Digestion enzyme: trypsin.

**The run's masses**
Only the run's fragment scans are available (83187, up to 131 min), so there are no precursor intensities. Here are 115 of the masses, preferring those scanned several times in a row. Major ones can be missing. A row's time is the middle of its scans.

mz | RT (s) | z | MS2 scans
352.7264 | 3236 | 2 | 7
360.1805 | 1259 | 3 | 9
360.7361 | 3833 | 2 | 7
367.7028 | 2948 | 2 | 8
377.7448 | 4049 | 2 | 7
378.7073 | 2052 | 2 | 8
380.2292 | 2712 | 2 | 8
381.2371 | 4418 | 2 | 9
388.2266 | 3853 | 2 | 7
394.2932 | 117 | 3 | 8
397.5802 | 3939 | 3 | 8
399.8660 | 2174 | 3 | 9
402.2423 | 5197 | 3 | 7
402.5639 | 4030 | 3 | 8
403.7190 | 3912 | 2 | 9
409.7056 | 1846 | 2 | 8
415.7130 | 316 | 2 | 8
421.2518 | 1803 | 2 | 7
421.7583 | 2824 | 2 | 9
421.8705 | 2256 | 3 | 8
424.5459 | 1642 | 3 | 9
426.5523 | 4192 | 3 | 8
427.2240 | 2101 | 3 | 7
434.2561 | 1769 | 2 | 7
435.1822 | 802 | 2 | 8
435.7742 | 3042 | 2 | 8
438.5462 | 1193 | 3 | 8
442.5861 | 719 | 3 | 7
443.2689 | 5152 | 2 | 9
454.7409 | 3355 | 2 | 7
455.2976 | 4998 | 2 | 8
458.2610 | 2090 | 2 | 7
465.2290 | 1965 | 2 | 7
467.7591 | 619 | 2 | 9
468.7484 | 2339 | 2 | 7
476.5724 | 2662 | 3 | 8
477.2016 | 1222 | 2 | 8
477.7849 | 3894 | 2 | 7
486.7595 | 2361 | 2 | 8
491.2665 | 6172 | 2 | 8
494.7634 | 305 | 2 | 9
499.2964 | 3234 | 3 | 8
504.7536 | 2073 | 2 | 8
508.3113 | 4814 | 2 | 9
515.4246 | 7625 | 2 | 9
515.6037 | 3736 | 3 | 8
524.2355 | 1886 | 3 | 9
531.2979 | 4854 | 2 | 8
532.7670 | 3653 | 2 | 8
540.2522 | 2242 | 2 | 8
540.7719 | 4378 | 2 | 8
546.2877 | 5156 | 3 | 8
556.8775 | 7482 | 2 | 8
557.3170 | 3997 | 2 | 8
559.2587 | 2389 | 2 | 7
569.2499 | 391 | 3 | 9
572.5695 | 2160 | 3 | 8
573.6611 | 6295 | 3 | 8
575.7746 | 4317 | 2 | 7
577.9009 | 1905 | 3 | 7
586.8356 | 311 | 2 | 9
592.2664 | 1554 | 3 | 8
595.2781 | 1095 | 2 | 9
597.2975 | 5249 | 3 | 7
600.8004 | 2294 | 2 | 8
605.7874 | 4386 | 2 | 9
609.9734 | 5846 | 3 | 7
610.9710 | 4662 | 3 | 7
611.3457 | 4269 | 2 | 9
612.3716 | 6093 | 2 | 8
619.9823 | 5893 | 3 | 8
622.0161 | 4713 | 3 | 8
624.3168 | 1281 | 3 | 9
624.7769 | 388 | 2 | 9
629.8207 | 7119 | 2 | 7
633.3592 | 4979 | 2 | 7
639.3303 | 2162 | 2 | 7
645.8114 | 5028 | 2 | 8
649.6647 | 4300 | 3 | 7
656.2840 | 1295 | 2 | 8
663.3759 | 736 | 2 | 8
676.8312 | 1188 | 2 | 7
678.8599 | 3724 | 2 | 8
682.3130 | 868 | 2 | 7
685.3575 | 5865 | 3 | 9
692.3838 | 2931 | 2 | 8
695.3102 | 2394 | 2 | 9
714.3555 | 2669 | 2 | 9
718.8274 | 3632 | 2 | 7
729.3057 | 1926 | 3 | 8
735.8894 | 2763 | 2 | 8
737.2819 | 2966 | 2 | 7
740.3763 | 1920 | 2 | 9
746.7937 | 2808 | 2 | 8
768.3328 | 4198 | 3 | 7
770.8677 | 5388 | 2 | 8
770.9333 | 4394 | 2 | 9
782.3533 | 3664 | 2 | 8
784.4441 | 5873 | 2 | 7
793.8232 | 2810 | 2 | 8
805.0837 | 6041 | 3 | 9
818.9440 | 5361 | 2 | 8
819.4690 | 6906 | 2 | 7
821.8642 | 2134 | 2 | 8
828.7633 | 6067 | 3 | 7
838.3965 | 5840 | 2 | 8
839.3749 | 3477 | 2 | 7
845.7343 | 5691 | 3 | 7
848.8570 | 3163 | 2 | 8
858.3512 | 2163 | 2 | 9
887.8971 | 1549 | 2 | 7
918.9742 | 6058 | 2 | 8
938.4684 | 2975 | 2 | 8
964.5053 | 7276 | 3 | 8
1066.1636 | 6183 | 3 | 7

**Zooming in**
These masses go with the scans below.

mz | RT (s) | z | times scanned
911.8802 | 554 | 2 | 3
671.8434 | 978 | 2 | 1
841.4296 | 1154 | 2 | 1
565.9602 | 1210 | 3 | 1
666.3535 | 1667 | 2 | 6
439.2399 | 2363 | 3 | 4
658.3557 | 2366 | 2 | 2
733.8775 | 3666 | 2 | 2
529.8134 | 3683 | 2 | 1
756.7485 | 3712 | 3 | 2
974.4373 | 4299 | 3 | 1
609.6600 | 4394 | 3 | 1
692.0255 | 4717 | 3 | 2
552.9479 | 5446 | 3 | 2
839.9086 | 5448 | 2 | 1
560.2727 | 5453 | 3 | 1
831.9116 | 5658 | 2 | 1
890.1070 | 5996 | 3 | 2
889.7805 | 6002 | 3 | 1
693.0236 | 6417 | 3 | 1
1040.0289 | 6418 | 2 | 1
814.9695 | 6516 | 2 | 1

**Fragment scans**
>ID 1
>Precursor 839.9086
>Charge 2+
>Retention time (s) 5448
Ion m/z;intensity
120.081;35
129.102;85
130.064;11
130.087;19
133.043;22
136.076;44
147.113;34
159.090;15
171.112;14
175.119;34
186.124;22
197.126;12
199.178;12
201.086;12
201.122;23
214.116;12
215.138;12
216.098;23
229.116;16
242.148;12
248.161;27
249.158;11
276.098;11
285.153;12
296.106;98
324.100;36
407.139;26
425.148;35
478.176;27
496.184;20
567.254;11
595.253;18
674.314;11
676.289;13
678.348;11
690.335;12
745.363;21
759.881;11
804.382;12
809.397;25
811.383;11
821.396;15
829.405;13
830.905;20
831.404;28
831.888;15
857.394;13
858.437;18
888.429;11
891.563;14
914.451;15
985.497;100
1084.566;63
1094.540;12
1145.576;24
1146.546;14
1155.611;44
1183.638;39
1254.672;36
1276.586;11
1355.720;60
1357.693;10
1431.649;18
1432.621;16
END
Top candidate: C[Carbamidomethyl]YTAVVPLVYGGETK with a sodium ion in place of a proton (+21.982 Da); the site is not settled - fairly confident
Explained peaks:
mz,ion
985.50,y9
296.11,a2
129.10,y1-18
1084.57,y10
1355.72,y13
136.08,immonium Y
1183.64,y11
324.10,b2
1254.67,y12
425.15,b3
147.11,y1
831.40,prec-17^2
478.18,b4-18
248.16,y2
407.14,b3-18
133.04,a1
496.18,b4
830.91,prec-18^2
130.09,y1-17
595.25,b5
1431.65,b13
171.11,internal-AV
676.29,y6
197.13,internal-VP
759.88,y14^2
888.43,y8
567.25,a5

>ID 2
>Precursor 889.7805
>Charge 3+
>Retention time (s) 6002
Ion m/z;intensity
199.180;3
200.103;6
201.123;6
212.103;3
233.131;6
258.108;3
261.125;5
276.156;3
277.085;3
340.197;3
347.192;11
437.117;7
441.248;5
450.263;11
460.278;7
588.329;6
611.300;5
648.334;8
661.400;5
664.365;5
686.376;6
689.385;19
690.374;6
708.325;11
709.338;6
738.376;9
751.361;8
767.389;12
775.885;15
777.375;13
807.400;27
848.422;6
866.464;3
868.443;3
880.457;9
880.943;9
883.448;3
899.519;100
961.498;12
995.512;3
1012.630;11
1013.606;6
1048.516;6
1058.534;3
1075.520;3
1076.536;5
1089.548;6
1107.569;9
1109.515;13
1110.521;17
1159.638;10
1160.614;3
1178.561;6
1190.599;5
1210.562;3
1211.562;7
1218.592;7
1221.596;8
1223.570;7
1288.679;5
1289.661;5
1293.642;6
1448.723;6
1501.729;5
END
Top candidate: GFKSDIEIAQEC[Carbamidomethyl]EM[Oxidation]LPITQIAEK via the M+1 peak - confident
Explained peaks:
mz,ion
899.52,y8
689.39,y6
777.38,b7
961.50,b9
450.26,y8^2
347.19,y3
1159.64,y10
648.33,b6
1218.59,b11
460.28,y4
437.12,internal-C[Carbamidomethyl]EM[Oxidation]
588.33,y5
1089.55,b10
200.10,internal-AQ
233.13,internal-M[Oxidation]L-28
1448.72,y12
1288.68,y11
1190.60,a11
261.13,internal-M[Oxidation]L
277.09,internal-EM[Oxidation]
883.45,prec-18^3
276.16,y2
258.11,internal-QE

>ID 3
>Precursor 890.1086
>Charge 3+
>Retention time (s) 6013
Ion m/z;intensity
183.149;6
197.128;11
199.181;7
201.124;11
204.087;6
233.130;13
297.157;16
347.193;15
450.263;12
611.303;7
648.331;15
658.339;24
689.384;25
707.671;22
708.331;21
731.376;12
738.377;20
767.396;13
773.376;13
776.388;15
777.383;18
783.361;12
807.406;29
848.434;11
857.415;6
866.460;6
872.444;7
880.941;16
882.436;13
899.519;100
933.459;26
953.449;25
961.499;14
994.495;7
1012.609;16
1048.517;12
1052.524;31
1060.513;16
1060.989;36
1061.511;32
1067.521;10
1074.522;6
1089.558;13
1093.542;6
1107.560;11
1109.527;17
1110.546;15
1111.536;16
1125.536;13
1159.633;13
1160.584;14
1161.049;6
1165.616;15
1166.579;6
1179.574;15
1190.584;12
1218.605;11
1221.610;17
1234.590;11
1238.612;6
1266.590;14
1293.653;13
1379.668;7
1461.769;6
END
Top candidate: GFKSDIEIAQEC[Carbamidomethyl]EM[Oxidation]LPITQIAEK via the M+2 peak - fairly confident
Explained peaks:
mz,ion
899.52,y8
689.38,y6
777.38,b7
1012.61,y9
347.19,y3
648.33,b6
961.50,b9
1159.63,y10
1089.56,b10
450.26,y8^2
1218.61,b11
872.44,b8-18

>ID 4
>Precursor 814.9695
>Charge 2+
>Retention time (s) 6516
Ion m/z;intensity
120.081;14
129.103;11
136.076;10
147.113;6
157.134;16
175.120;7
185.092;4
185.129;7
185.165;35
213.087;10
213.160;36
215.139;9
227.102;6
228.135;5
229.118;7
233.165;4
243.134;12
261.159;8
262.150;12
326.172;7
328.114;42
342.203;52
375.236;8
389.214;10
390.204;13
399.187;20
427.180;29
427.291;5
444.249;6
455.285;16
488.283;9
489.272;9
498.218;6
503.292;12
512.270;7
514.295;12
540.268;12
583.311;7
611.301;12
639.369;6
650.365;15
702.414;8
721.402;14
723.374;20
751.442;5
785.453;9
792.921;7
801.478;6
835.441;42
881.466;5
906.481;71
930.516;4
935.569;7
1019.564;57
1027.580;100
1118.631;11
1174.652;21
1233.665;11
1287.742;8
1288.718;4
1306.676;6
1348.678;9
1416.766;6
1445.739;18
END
Top candidate: unidentified

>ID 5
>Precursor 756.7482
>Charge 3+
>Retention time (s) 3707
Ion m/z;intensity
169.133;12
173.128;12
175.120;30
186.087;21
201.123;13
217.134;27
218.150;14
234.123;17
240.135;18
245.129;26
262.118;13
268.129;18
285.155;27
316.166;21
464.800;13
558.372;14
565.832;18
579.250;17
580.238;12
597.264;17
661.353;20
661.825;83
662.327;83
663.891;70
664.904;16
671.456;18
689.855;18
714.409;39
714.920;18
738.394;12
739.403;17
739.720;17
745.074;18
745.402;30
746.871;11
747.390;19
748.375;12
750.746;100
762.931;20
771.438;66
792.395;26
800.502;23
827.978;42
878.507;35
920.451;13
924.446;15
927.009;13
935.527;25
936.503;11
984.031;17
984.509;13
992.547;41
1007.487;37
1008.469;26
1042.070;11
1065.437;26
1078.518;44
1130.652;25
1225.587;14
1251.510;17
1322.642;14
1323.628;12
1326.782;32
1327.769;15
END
Top candidate: QGVNNTINTPVSDKELAALKR - confident
Explained peaks:
mz,ion
750.75,prec-18^3
663.89,y12^2
771.44,y14^2
827.98,y15^2
992.55,y18^2
714.41,y13^2
878.51,y16^2
1326.78,y12
175.12,y1
285.16,b3
1130.65,y10
935.53,y17^2
800.50,y7
186.09,b2
762.93,y14-17^2
565.83,y10^2
671.46,y6
268.13,b3-17
984.03,y18-17^2
597.26,b6-17
924.45,b9-18
1322.64,b13-18
558.37,y5
927.01,y17-17^2
464.80,y8^2
1323.63,b13-17
1042.07,y19^2

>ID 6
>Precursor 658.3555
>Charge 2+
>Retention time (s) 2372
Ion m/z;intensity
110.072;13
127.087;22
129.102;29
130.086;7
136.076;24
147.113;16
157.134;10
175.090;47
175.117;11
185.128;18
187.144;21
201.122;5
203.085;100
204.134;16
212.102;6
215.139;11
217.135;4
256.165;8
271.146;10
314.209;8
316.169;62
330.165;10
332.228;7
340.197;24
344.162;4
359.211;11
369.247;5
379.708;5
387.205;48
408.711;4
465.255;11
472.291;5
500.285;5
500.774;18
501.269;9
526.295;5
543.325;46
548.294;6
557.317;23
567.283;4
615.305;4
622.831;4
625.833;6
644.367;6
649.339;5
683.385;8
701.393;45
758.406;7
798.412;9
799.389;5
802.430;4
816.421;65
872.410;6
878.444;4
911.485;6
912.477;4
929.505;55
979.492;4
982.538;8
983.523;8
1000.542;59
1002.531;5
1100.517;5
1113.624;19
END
Top candidate: AMIALDGTPNKGK - confident
Explained peaks:
mz,ion
203.09,b2
816.42,y8
316.17,b3
1000.54,y10
929.51,y9
387.21,b4
175.09,a2
543.33,y5
701.39,y7
129.10,y1-18
340.20,internal-PNK
557.32,y11^2
1113.62,y11
185.13,internal-IA
500.77,y10^2
204.13,y2
147.11,y1
465.26,y9^2
359.21,a4
157.13,internal-IA-28
798.41,y8-18
683.39,y7-18
982.54,y10-18
983.52,y10-17
332.23,y3
130.09,y1-17
212.10,internal-PN
911.49,y9-18
644.37,y6
799.39,y8-17
500.29,b5
472.29,a5
526.30,y5-17
622.83,y12^2
408.71,y8^2
912.48,y9-17

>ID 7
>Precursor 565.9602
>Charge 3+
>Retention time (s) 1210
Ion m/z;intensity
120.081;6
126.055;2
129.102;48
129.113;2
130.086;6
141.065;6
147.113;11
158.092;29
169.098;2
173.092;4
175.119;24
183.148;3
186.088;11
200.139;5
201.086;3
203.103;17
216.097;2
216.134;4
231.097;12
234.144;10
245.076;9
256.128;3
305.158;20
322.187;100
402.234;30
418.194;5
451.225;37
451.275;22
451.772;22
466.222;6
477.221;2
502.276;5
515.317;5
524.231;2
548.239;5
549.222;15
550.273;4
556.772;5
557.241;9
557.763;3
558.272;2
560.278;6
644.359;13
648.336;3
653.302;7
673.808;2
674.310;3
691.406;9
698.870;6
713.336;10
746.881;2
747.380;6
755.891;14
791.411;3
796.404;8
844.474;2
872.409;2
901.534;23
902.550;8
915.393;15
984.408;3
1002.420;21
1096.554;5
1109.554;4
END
Top candidate: unidentified

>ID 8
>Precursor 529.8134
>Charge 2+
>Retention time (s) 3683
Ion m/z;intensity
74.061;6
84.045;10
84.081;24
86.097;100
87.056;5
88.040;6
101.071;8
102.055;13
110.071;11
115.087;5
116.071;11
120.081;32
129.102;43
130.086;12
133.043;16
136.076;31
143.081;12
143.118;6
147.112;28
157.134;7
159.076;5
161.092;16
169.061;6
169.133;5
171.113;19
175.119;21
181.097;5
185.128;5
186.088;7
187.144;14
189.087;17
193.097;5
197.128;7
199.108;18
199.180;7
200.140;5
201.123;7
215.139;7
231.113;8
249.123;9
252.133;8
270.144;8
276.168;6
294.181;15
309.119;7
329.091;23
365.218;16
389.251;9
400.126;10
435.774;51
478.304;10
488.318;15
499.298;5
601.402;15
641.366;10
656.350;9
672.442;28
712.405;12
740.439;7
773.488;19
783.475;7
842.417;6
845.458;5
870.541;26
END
Top candidate: STPTALVLTR - confident
Explained peaks:
mz,ion
86.10,immonium L/I
435.77,y8^2
672.44,y6
870.54,y8
175.12,y1
773.49,y7
189.09,b2
161.09,a2
601.40,y5
488.32,y4
389.25,y3
270.14,internal-PTA
252.13,internal-PTA-18
74.06,immonium T
276.17,y2

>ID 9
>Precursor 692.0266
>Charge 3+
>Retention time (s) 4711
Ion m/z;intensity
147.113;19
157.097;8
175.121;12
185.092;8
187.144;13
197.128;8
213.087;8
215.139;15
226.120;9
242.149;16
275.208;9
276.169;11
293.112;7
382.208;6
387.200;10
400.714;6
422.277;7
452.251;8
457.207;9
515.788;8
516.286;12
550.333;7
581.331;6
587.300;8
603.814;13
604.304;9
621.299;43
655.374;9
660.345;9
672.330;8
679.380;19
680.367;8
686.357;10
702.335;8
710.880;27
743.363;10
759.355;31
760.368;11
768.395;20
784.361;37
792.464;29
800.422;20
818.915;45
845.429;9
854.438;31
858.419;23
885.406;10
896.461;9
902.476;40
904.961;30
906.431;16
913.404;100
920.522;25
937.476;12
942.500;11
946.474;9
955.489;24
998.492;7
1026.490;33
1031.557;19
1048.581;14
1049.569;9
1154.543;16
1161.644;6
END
Top candidate: RFSTEYELQQLEQFKK - confident
Explained peaks:
mz,ion
913.40,b7
621.30,b5
784.36,b6
1026.49,b8
792.46,y6
920.52,y7
147.11,y1
1031.56,y8-17
679.38,y5
1154.54,b9
242.15,internal-LQ
1048.58,y8
516.29,y8-17^2
276.17,internal-FK
686.36,prec-17^3
885.41,a7
275.21,y2
457.21,b7^2
515.79,y8-18^2
452.25,y7-17^2
422.28,y3
998.49,a8
550.33,y4
293.11,internal-EY
581.33,y9^2

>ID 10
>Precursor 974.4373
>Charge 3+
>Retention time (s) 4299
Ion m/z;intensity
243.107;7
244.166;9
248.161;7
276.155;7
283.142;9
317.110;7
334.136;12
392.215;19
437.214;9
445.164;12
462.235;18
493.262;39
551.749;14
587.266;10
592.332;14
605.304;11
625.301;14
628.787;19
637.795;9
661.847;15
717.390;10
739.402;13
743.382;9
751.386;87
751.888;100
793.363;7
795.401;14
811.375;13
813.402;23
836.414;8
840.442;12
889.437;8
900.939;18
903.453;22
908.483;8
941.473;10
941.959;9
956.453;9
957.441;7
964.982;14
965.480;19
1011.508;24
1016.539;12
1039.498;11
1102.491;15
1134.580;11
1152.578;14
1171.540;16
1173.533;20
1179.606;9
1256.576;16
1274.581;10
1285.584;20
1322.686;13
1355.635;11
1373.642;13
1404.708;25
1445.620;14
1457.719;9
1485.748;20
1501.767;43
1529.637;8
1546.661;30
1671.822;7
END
Top candidate: EGIHPNYYQATVTC[Carbamidomethyl]NC[Carbamidomethyl]GNTFVTGSTK via the M+2 peak - confident
Explained peaks:
mz,ion
493.26,y5
1546.66,y14
1011.51,y10
1173.53,b10
1285.58,y12
628.79,b11-18^2
392.22,y4
462.24,internal-NTFV
1256.58,b11-18
1171.54,y11
1102.49,b9
1445.62,y13
592.33,y6
551.75,b9^2
739.40,y7
1373.64,b12
811.38,b7
840.44,y8
1355.64,b12-18
587.27,b10^2
1274.58,b11
437.21,b4
637.80,b11^2
1529.64,y14-17
793.36,b7-18
248.16,y2

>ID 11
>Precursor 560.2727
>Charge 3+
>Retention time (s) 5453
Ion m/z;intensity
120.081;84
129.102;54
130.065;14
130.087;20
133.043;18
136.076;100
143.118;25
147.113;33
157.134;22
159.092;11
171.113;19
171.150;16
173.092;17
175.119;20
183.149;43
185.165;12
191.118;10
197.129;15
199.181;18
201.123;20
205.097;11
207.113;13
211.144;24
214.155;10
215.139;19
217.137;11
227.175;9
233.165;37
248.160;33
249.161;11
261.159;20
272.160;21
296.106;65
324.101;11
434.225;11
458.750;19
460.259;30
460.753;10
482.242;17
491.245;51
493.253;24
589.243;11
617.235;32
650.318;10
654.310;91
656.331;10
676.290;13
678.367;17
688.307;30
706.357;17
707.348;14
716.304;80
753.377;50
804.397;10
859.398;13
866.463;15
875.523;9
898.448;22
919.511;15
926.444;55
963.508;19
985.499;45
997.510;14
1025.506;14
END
Same neutral mass and time as scan 1, whose b2, y2, y6 and y9 are here too. So this is probably the same peptide, though this scan can't settle it alone.
Top candidate: no peptide assigned

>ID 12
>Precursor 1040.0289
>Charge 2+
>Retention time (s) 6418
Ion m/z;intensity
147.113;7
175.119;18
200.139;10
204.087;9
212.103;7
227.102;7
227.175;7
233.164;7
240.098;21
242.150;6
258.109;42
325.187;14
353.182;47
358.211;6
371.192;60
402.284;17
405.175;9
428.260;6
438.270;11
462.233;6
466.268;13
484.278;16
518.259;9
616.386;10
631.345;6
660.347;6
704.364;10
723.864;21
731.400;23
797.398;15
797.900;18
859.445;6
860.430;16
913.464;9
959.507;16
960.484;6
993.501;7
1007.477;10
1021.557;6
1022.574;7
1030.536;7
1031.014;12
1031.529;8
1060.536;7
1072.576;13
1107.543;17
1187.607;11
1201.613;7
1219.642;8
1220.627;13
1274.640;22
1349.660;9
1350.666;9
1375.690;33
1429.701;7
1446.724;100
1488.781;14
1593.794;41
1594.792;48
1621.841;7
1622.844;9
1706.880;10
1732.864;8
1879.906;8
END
Top candidate: EQLIFPEINFDDVDKVR via the M+2 peak - fairly confident
Explained peaks:
mz,ion
1446.72,y12
371.19,b3
1594.79,y13 M+1
353.18,b3-18
258.11,b2
1593.79,y13
731.40,y6
723.86,y12^2
240.10,b2-18
175.12,y1
797.90,y13^2 M+1
402.28,y3
1107.54,y9
484.28,b4
797.40,y13^2
466.27,b4-18
1220.63,y10
1706.88,y14
1350.67,y11 M+1
1349.66,y11
227.18,internal-LI
993.50,y8
227.10,internal-PE
1429.70,y12-17
358.21,internal-IFP
631.35,b5
242.15,internal-QL

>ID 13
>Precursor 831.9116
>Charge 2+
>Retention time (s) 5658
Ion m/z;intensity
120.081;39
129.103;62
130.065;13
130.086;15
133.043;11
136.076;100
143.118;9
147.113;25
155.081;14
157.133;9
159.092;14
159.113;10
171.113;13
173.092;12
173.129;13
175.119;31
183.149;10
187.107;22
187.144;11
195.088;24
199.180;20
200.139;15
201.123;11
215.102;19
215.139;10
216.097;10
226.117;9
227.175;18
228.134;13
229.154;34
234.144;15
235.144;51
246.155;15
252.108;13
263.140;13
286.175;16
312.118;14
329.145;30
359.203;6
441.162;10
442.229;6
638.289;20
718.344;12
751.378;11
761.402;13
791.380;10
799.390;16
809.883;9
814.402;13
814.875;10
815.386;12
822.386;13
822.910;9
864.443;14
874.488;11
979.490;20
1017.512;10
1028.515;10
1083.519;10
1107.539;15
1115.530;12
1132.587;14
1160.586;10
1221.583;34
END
Top candidate: DVNINQDLINEYGR - confident
Explained peaks:
mz,ion
136.08,immonium Y
1221.58,y10
175.12,y1
329.15,b3
187.11,a2
638.29,y5
979.49,y8
215.10,b2
1107.54,y9
312.12,b3-17
751.38,y6
822.91,prec-18^2
442.23,b4

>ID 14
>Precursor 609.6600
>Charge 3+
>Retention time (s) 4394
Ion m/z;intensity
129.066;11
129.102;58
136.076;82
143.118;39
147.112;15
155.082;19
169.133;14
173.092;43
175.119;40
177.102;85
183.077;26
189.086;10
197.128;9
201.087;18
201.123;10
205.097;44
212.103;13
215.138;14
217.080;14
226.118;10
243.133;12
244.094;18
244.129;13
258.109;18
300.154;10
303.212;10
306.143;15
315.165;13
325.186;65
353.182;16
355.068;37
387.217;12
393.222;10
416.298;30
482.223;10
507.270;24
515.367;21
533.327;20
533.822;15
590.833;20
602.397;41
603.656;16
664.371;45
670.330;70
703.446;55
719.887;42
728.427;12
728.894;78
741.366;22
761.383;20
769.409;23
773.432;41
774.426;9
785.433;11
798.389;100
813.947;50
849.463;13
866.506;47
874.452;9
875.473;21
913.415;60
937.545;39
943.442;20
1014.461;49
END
Top candidate: EAGIEFDKAYTSVLKR - confident
Explained peaks:
mz,ion
136.08,immonium Y
728.89,y12^2
703.45,y6
813.95,y14^2
866.51,y7
664.37,y11^2
173.09,a2
719.89,y12-18^2
602.40,y5
175.12,y1
937.55,y8
416.30,y3
183.08,b2-18
515.37,y4
943.44,b9-18
533.33,y9^2
590.83,y10^2
201.09,b2
258.11,b3
603.66,prec-18^3
353.18,b4-18
215.14,internal-IE-28
315.17,internal-DKA
849.46,y15^2
244.13,internal-DK
243.13,internal-IE
785.43,y13^2
129.07,internal-AG
303.21,y2
189.09,internal-TS
482.22,b5-18
300.15,internal-GIE

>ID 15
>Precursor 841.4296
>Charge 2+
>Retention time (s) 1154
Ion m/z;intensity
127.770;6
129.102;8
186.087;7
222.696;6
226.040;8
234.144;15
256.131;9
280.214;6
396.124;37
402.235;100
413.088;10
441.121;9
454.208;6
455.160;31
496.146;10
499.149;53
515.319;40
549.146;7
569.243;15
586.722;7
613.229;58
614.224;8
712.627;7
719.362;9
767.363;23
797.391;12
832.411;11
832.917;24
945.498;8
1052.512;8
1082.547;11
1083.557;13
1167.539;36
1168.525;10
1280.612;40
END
Top candidate: NANTAKHDTVDIPASK - fairly confident
Explained peaks:
mz,ion
402.24,y4
1280.61,b12
515.32,y5
1167.54,b11
832.92,prec-17^2
234.14,y2
1083.56,y10 M+1
1082.55,y10
256.13,internal-PAS
719.36,b7-18
129.10,y1-18
1052.51,b10
186.09,b2
454.21,b5-18

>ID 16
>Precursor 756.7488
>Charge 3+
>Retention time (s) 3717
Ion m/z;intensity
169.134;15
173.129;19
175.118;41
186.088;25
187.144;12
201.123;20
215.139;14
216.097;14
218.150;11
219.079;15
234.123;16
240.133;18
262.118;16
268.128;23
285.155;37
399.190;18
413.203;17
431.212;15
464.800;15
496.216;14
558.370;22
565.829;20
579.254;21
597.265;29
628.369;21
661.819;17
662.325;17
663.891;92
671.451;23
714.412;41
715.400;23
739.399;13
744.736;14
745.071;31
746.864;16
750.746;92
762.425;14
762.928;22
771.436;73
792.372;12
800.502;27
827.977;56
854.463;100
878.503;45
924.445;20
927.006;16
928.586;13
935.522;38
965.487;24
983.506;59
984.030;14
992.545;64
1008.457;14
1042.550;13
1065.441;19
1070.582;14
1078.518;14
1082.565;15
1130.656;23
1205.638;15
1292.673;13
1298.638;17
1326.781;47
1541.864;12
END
Same precursor as scan 5 and at about the same time. Shared peaks include scan 5's y12, y12^2, y13^2, y14^2, y15^2, y16^2, y17^2 and y18^2.
Top candidate: QGVNNTINTPVSDKELAALKR - confident
Explained peaks:
mz,ion
750.75,prec-18^3
663.89,y12^2
771.44,y14^2
992.55,y18^2
983.51,b19^2
827.98,y15^2
1326.78,y12
878.50,y16^2
175.12,y1
714.41,y13^2
935.52,y17^2
285.16,b3
597.27,b6-17
800.50,y7
186.09,b2
671.45,y6
1130.66,y10
268.13,b3-17
762.93,y14-17^2
558.37,y5
924.45,b9-18
565.83,y10^2
399.19,internal-PVSD
927.01,y17-17^2
464.80,y8^2
215.14,internal-TI
496.22,b5-17
1070.58,y20^2
984.03,y18-17^2
216.10,internal-NT
762.43,y14-18^2
928.59,y8
1541.86,y14
187.14,internal-TI-28

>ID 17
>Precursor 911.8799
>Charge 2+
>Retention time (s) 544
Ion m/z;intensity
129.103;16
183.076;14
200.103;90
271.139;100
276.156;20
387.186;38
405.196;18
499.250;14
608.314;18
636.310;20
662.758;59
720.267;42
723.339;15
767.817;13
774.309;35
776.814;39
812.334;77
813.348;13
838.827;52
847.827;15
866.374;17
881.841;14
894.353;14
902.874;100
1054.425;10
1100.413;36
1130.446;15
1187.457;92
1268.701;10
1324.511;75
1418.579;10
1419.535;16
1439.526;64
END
Top candidate: AQALDHSC[Carbamidomethyl]SC[Carbamidomethyl]C[Carbamidomethyl]KEEK - confident
Explained peaks:
mz,ion
271.14,b3
902.87,prec-18^2
1187.46,y9
200.10,b2
812.33,y13^2
1324.51,y10
1439.53,y11
662.76,y10^2
838.83,b14^2
720.27,y11^2
776.81,y12^2
387.19,y3-18
1100.41,y8
774.31,b13^2
276.16,y2
636.31,b6
405.20,y3
608.31,a6
129.10,y1-18
723.34,b7
1130.45,b10
499.25,b5
183.08,b2-17
767.82,y12-18^2
1418.58,b12

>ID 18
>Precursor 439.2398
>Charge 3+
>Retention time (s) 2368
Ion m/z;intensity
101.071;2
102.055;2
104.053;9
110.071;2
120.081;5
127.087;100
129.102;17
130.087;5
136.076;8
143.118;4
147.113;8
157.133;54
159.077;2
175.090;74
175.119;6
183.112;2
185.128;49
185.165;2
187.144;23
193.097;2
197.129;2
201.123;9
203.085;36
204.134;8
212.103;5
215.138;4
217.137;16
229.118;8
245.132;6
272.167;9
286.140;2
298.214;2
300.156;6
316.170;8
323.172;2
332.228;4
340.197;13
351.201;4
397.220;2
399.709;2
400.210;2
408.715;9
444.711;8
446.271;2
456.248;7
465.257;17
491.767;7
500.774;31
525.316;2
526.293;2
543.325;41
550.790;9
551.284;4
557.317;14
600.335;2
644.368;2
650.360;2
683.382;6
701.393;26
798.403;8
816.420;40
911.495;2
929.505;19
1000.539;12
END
The same neutral mass as scan 6, in a different charge state and at about the same time. The peaks in common include scan 6's y7, y8, y8^2, y9, y9^2, y10, y10^2 and y11^2.
Top candidate: AMIALDGTPNKGK - confident
Explained peaks:
mz,ion
175.09,a2
157.13,internal-IA-28
185.13,internal-IA
543.33,y5
816.42,y8
203.09,b2
500.77,y10^2
701.39,y7
929.51,y9
129.10,y1-18
465.26,y9^2
217.14,internal-MI-28
557.32,y11^2
340.20,internal-PNK
1000.54,y10
272.17,y5^2
408.72,y8^2
201.12,internal-LD-28
104.05,immonium M
798.40,y8-18
229.12,internal-LD
316.17,b3
204.13,y2
147.11,y1
456.25,y9-18^2
491.77,y10-18^2
683.38,y7-18
245.13,internal-MI
300.16,internal-ALD
130.09,y1-17
212.10,internal-PN
351.20,y7^2
332.23,y3
397.22,internal-PNKG
446.27,y4
644.37,y6
911.50,y9-18
159.08,internal-GT
286.14,internal-LDG
298.21,internal-IAL
399.71,y8-18^2
526.29,y5-17

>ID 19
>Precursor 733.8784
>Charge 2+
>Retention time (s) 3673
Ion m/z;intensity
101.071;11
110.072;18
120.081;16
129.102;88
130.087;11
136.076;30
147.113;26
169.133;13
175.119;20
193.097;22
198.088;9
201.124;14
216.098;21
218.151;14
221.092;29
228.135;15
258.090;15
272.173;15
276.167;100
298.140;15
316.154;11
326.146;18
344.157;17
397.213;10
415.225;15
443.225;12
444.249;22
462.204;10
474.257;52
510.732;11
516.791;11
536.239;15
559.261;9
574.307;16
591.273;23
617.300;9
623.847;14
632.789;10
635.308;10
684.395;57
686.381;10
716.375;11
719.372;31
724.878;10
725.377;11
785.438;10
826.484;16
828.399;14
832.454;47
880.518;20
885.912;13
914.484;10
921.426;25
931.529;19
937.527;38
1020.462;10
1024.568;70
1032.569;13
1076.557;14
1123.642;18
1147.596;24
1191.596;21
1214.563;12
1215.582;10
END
Top candidate: GYVDTVIKAEDTR - confident
Explained peaks:
mz,ion
276.17,y2
474.26,b9^2
832.45,y7
719.37,y6
136.08,immonium Y
221.09,b2
1147.60,y10
591.27,y5
193.10,a2
1191.60,b11
175.12,y1
931.53,y8
574.31,y10^2
298.14,internal-VDT-18
536.24,b5
201.12,internal-TV
623.85,y11^2
1076.56,b10
1032.57,y9
516.79,y9^2
316.15,internal-VDT
725.38,prec-17^2
724.88,prec-18^2
914.48,y8-17
635.31,b6
617.30,b6-18

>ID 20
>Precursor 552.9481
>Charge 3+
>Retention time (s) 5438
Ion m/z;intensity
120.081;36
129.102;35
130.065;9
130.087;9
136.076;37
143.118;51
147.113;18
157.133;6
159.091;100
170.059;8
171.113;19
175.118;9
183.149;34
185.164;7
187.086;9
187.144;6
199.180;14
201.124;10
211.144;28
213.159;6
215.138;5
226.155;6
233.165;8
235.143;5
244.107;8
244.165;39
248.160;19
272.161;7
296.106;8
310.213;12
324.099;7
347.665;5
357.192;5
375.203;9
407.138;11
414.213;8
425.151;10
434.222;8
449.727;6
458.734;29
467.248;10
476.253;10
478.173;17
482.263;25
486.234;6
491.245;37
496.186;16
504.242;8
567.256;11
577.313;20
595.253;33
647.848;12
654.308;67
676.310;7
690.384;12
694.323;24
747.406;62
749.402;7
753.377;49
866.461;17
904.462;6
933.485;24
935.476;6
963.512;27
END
Relative to scan 1, the neutral mass is about 21.98 Da lighter. Shared peaks include that scan's b2, b3, b4, b5, y1 and y2. Shifted by that mass: that scan's y6 to 654.31, y8 to 866.46, y9 to 963.51.
Top candidate: C[Carbamidomethyl]YTAVVPLVYGGETK - confident
Explained peaks:
mz,ion
654.31,y6
753.38,y7
136.08,immonium Y
491.25,y5
129.10,y1-18
595.25,b5
963.51,y9
482.26,y9^2
694.32,b6
248.16,y2
147.11,y1
866.46,y8
478.17,b4-18
496.19,b4
310.21,internal-VPL
407.14,b3-18
567.26,a5
425.15,b3
130.09,y1-17
434.22,y4
296.11,a2
676.31,b6-18
272.16,internal-TAV
324.10,b2
904.46,b8

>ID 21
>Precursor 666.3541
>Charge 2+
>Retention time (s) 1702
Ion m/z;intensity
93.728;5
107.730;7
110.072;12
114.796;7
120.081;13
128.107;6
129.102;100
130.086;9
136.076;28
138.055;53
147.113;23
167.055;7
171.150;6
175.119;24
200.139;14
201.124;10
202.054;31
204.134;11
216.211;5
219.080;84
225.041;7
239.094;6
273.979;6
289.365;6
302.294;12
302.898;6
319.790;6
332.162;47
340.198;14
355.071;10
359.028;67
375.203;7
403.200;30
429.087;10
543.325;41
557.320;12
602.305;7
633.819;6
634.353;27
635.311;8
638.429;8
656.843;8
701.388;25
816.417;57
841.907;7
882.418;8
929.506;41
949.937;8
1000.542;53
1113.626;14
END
Relative to scan 18, the neutral mass is about 16.00 Da heavier. The peaks in common include scan 18's y1, y2, y5, y7, y8, y9, y10 and y11^2. Shifted by that mass: scan 18's b2 to 219.08, b3 to 332.16.
Top candidate: AM[Oxidation]IALDGTPNKGK - confident
Explained peaks:
mz,ion
129.10,y1-18
219.08,b2
816.42,y8
1000.54,y10
332.16,b3
929.51,y9
543.33,y5
403.20,b4
634.35,prec-64^2
701.39,y7
147.11,y1
1113.63,y11
340.20,internal-PNK
557.32,y11^2
204.13,y2
130.09,y1-17
375.20,a4

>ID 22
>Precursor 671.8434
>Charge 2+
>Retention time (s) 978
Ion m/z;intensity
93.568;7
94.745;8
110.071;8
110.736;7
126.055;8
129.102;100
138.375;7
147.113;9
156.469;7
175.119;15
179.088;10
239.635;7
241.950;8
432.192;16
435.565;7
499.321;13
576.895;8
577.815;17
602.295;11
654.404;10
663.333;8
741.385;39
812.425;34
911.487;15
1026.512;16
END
Top candidate: GMKDVAPDERPK - confident
Explained peaks:
mz,ion
129.10,y1-18
741.39,y6
812.43,y7
577.82,y10^2
1026.51,y9
432.19,b4
911.49,y8
602.30,b6
147.11,y1
663.33,prec-17^2

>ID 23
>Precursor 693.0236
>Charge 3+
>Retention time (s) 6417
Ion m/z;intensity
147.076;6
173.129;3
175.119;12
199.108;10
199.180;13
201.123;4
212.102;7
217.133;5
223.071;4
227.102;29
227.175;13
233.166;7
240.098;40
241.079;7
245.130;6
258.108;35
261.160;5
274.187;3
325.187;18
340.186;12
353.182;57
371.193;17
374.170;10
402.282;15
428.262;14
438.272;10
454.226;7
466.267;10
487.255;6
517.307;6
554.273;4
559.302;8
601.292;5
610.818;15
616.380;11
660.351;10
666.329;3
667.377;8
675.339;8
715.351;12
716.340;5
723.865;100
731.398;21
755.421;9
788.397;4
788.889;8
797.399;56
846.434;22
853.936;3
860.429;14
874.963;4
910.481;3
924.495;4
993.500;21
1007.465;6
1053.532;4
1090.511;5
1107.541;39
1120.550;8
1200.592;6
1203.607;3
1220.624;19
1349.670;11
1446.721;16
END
Top candidate: EQLIFPEINFDDVDKVR - confident
Explained peaks:
mz,ion
723.87,y12^2
353.18,b3-18
797.40,y13^2
240.10,b2-18
1107.54,y9
258.11,b2
227.10,internal-PE
846.43,y7
731.40,y6
993.50,y8
1220.62,y10
371.19,b3
1446.72,y12
402.28,y3
610.82,y10^2
199.18,internal-LI-28
227.18,internal-LI
175.12,y1
340.19,internal-PEI
715.35,y12-17^2
616.38,y5
1349.67,y11
374.17,internal-FPE
199.11,internal-PE-28
466.27,b4-18
788.89,y13-17^2
675.34,y11^2
233.17,internal-IF-28
241.08,b2-17
454.23,internal-PEIN
487.26,internal-IFPE
517.31,y4
245.13,internal-FP
217.13,internal-FP-28
1090.51,y9-17
261.16,internal-IF
554.27,y9^2
788.40,y13-18^2
1203.61,y10-17
274.19,y2
666.33,y11-18^2
853.94,y14^2
910.48,y15^2

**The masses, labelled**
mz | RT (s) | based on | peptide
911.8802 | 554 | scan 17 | AQALDHSC[Carbamidomethyl]SC[Carbamidomethyl]C[Carbamidomethyl]KEEK
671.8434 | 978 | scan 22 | GMKDVAPDERPK
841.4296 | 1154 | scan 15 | NANTAKHDTVDIPASK
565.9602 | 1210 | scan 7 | no label
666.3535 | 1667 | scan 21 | AM[Oxidation]IALDGTPNKGK
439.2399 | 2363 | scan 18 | AMIALDGTPNKGK
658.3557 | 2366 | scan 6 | AMIALDGTPNKGK
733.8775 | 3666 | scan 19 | GYVDTVIKAEDTR
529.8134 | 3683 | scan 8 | STPTALVLTR
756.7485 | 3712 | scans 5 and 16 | QGVNNTINTPVSDKELAALKR
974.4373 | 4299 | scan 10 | EGIHPNYYQATVTC[Carbamidomethyl]NC[Carbamidomethyl]GNTFVTGSTK via the M+2 peak
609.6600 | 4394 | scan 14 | EAGIEFDKAYTSVLKR
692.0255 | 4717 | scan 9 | RFSTEYELQQLEQFKK
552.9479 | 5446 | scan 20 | C[Carbamidomethyl]YTAVVPLVYGGETK
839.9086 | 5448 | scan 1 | C[Carbamidomethyl]YTAVVPLVYGGETK, carrying a sodium ion in place of a proton (+21.982 Da) at an undetermined site
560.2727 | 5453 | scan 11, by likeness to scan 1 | C[Carbamidomethyl]YTAVVPLVYGGETK with a sodium ion in place of a proton (+21.982 Da) (unlocalised)
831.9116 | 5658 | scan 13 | DVNINQDLINEYGR
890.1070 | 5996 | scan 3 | GFKSDIEIAQEC[Carbamidomethyl]EM[Oxidation]LPITQIAEK via the M+2 peak
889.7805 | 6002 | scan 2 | GFKSDIEIAQEC[Carbamidomethyl]EM[Oxidation]LPITQIAEK via the M+1 peak
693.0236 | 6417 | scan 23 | EQLIFPEINFDDVDKVR
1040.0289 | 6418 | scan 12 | EQLIFPEINFDDVDKVR via the M+2 peak
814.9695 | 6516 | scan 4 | no label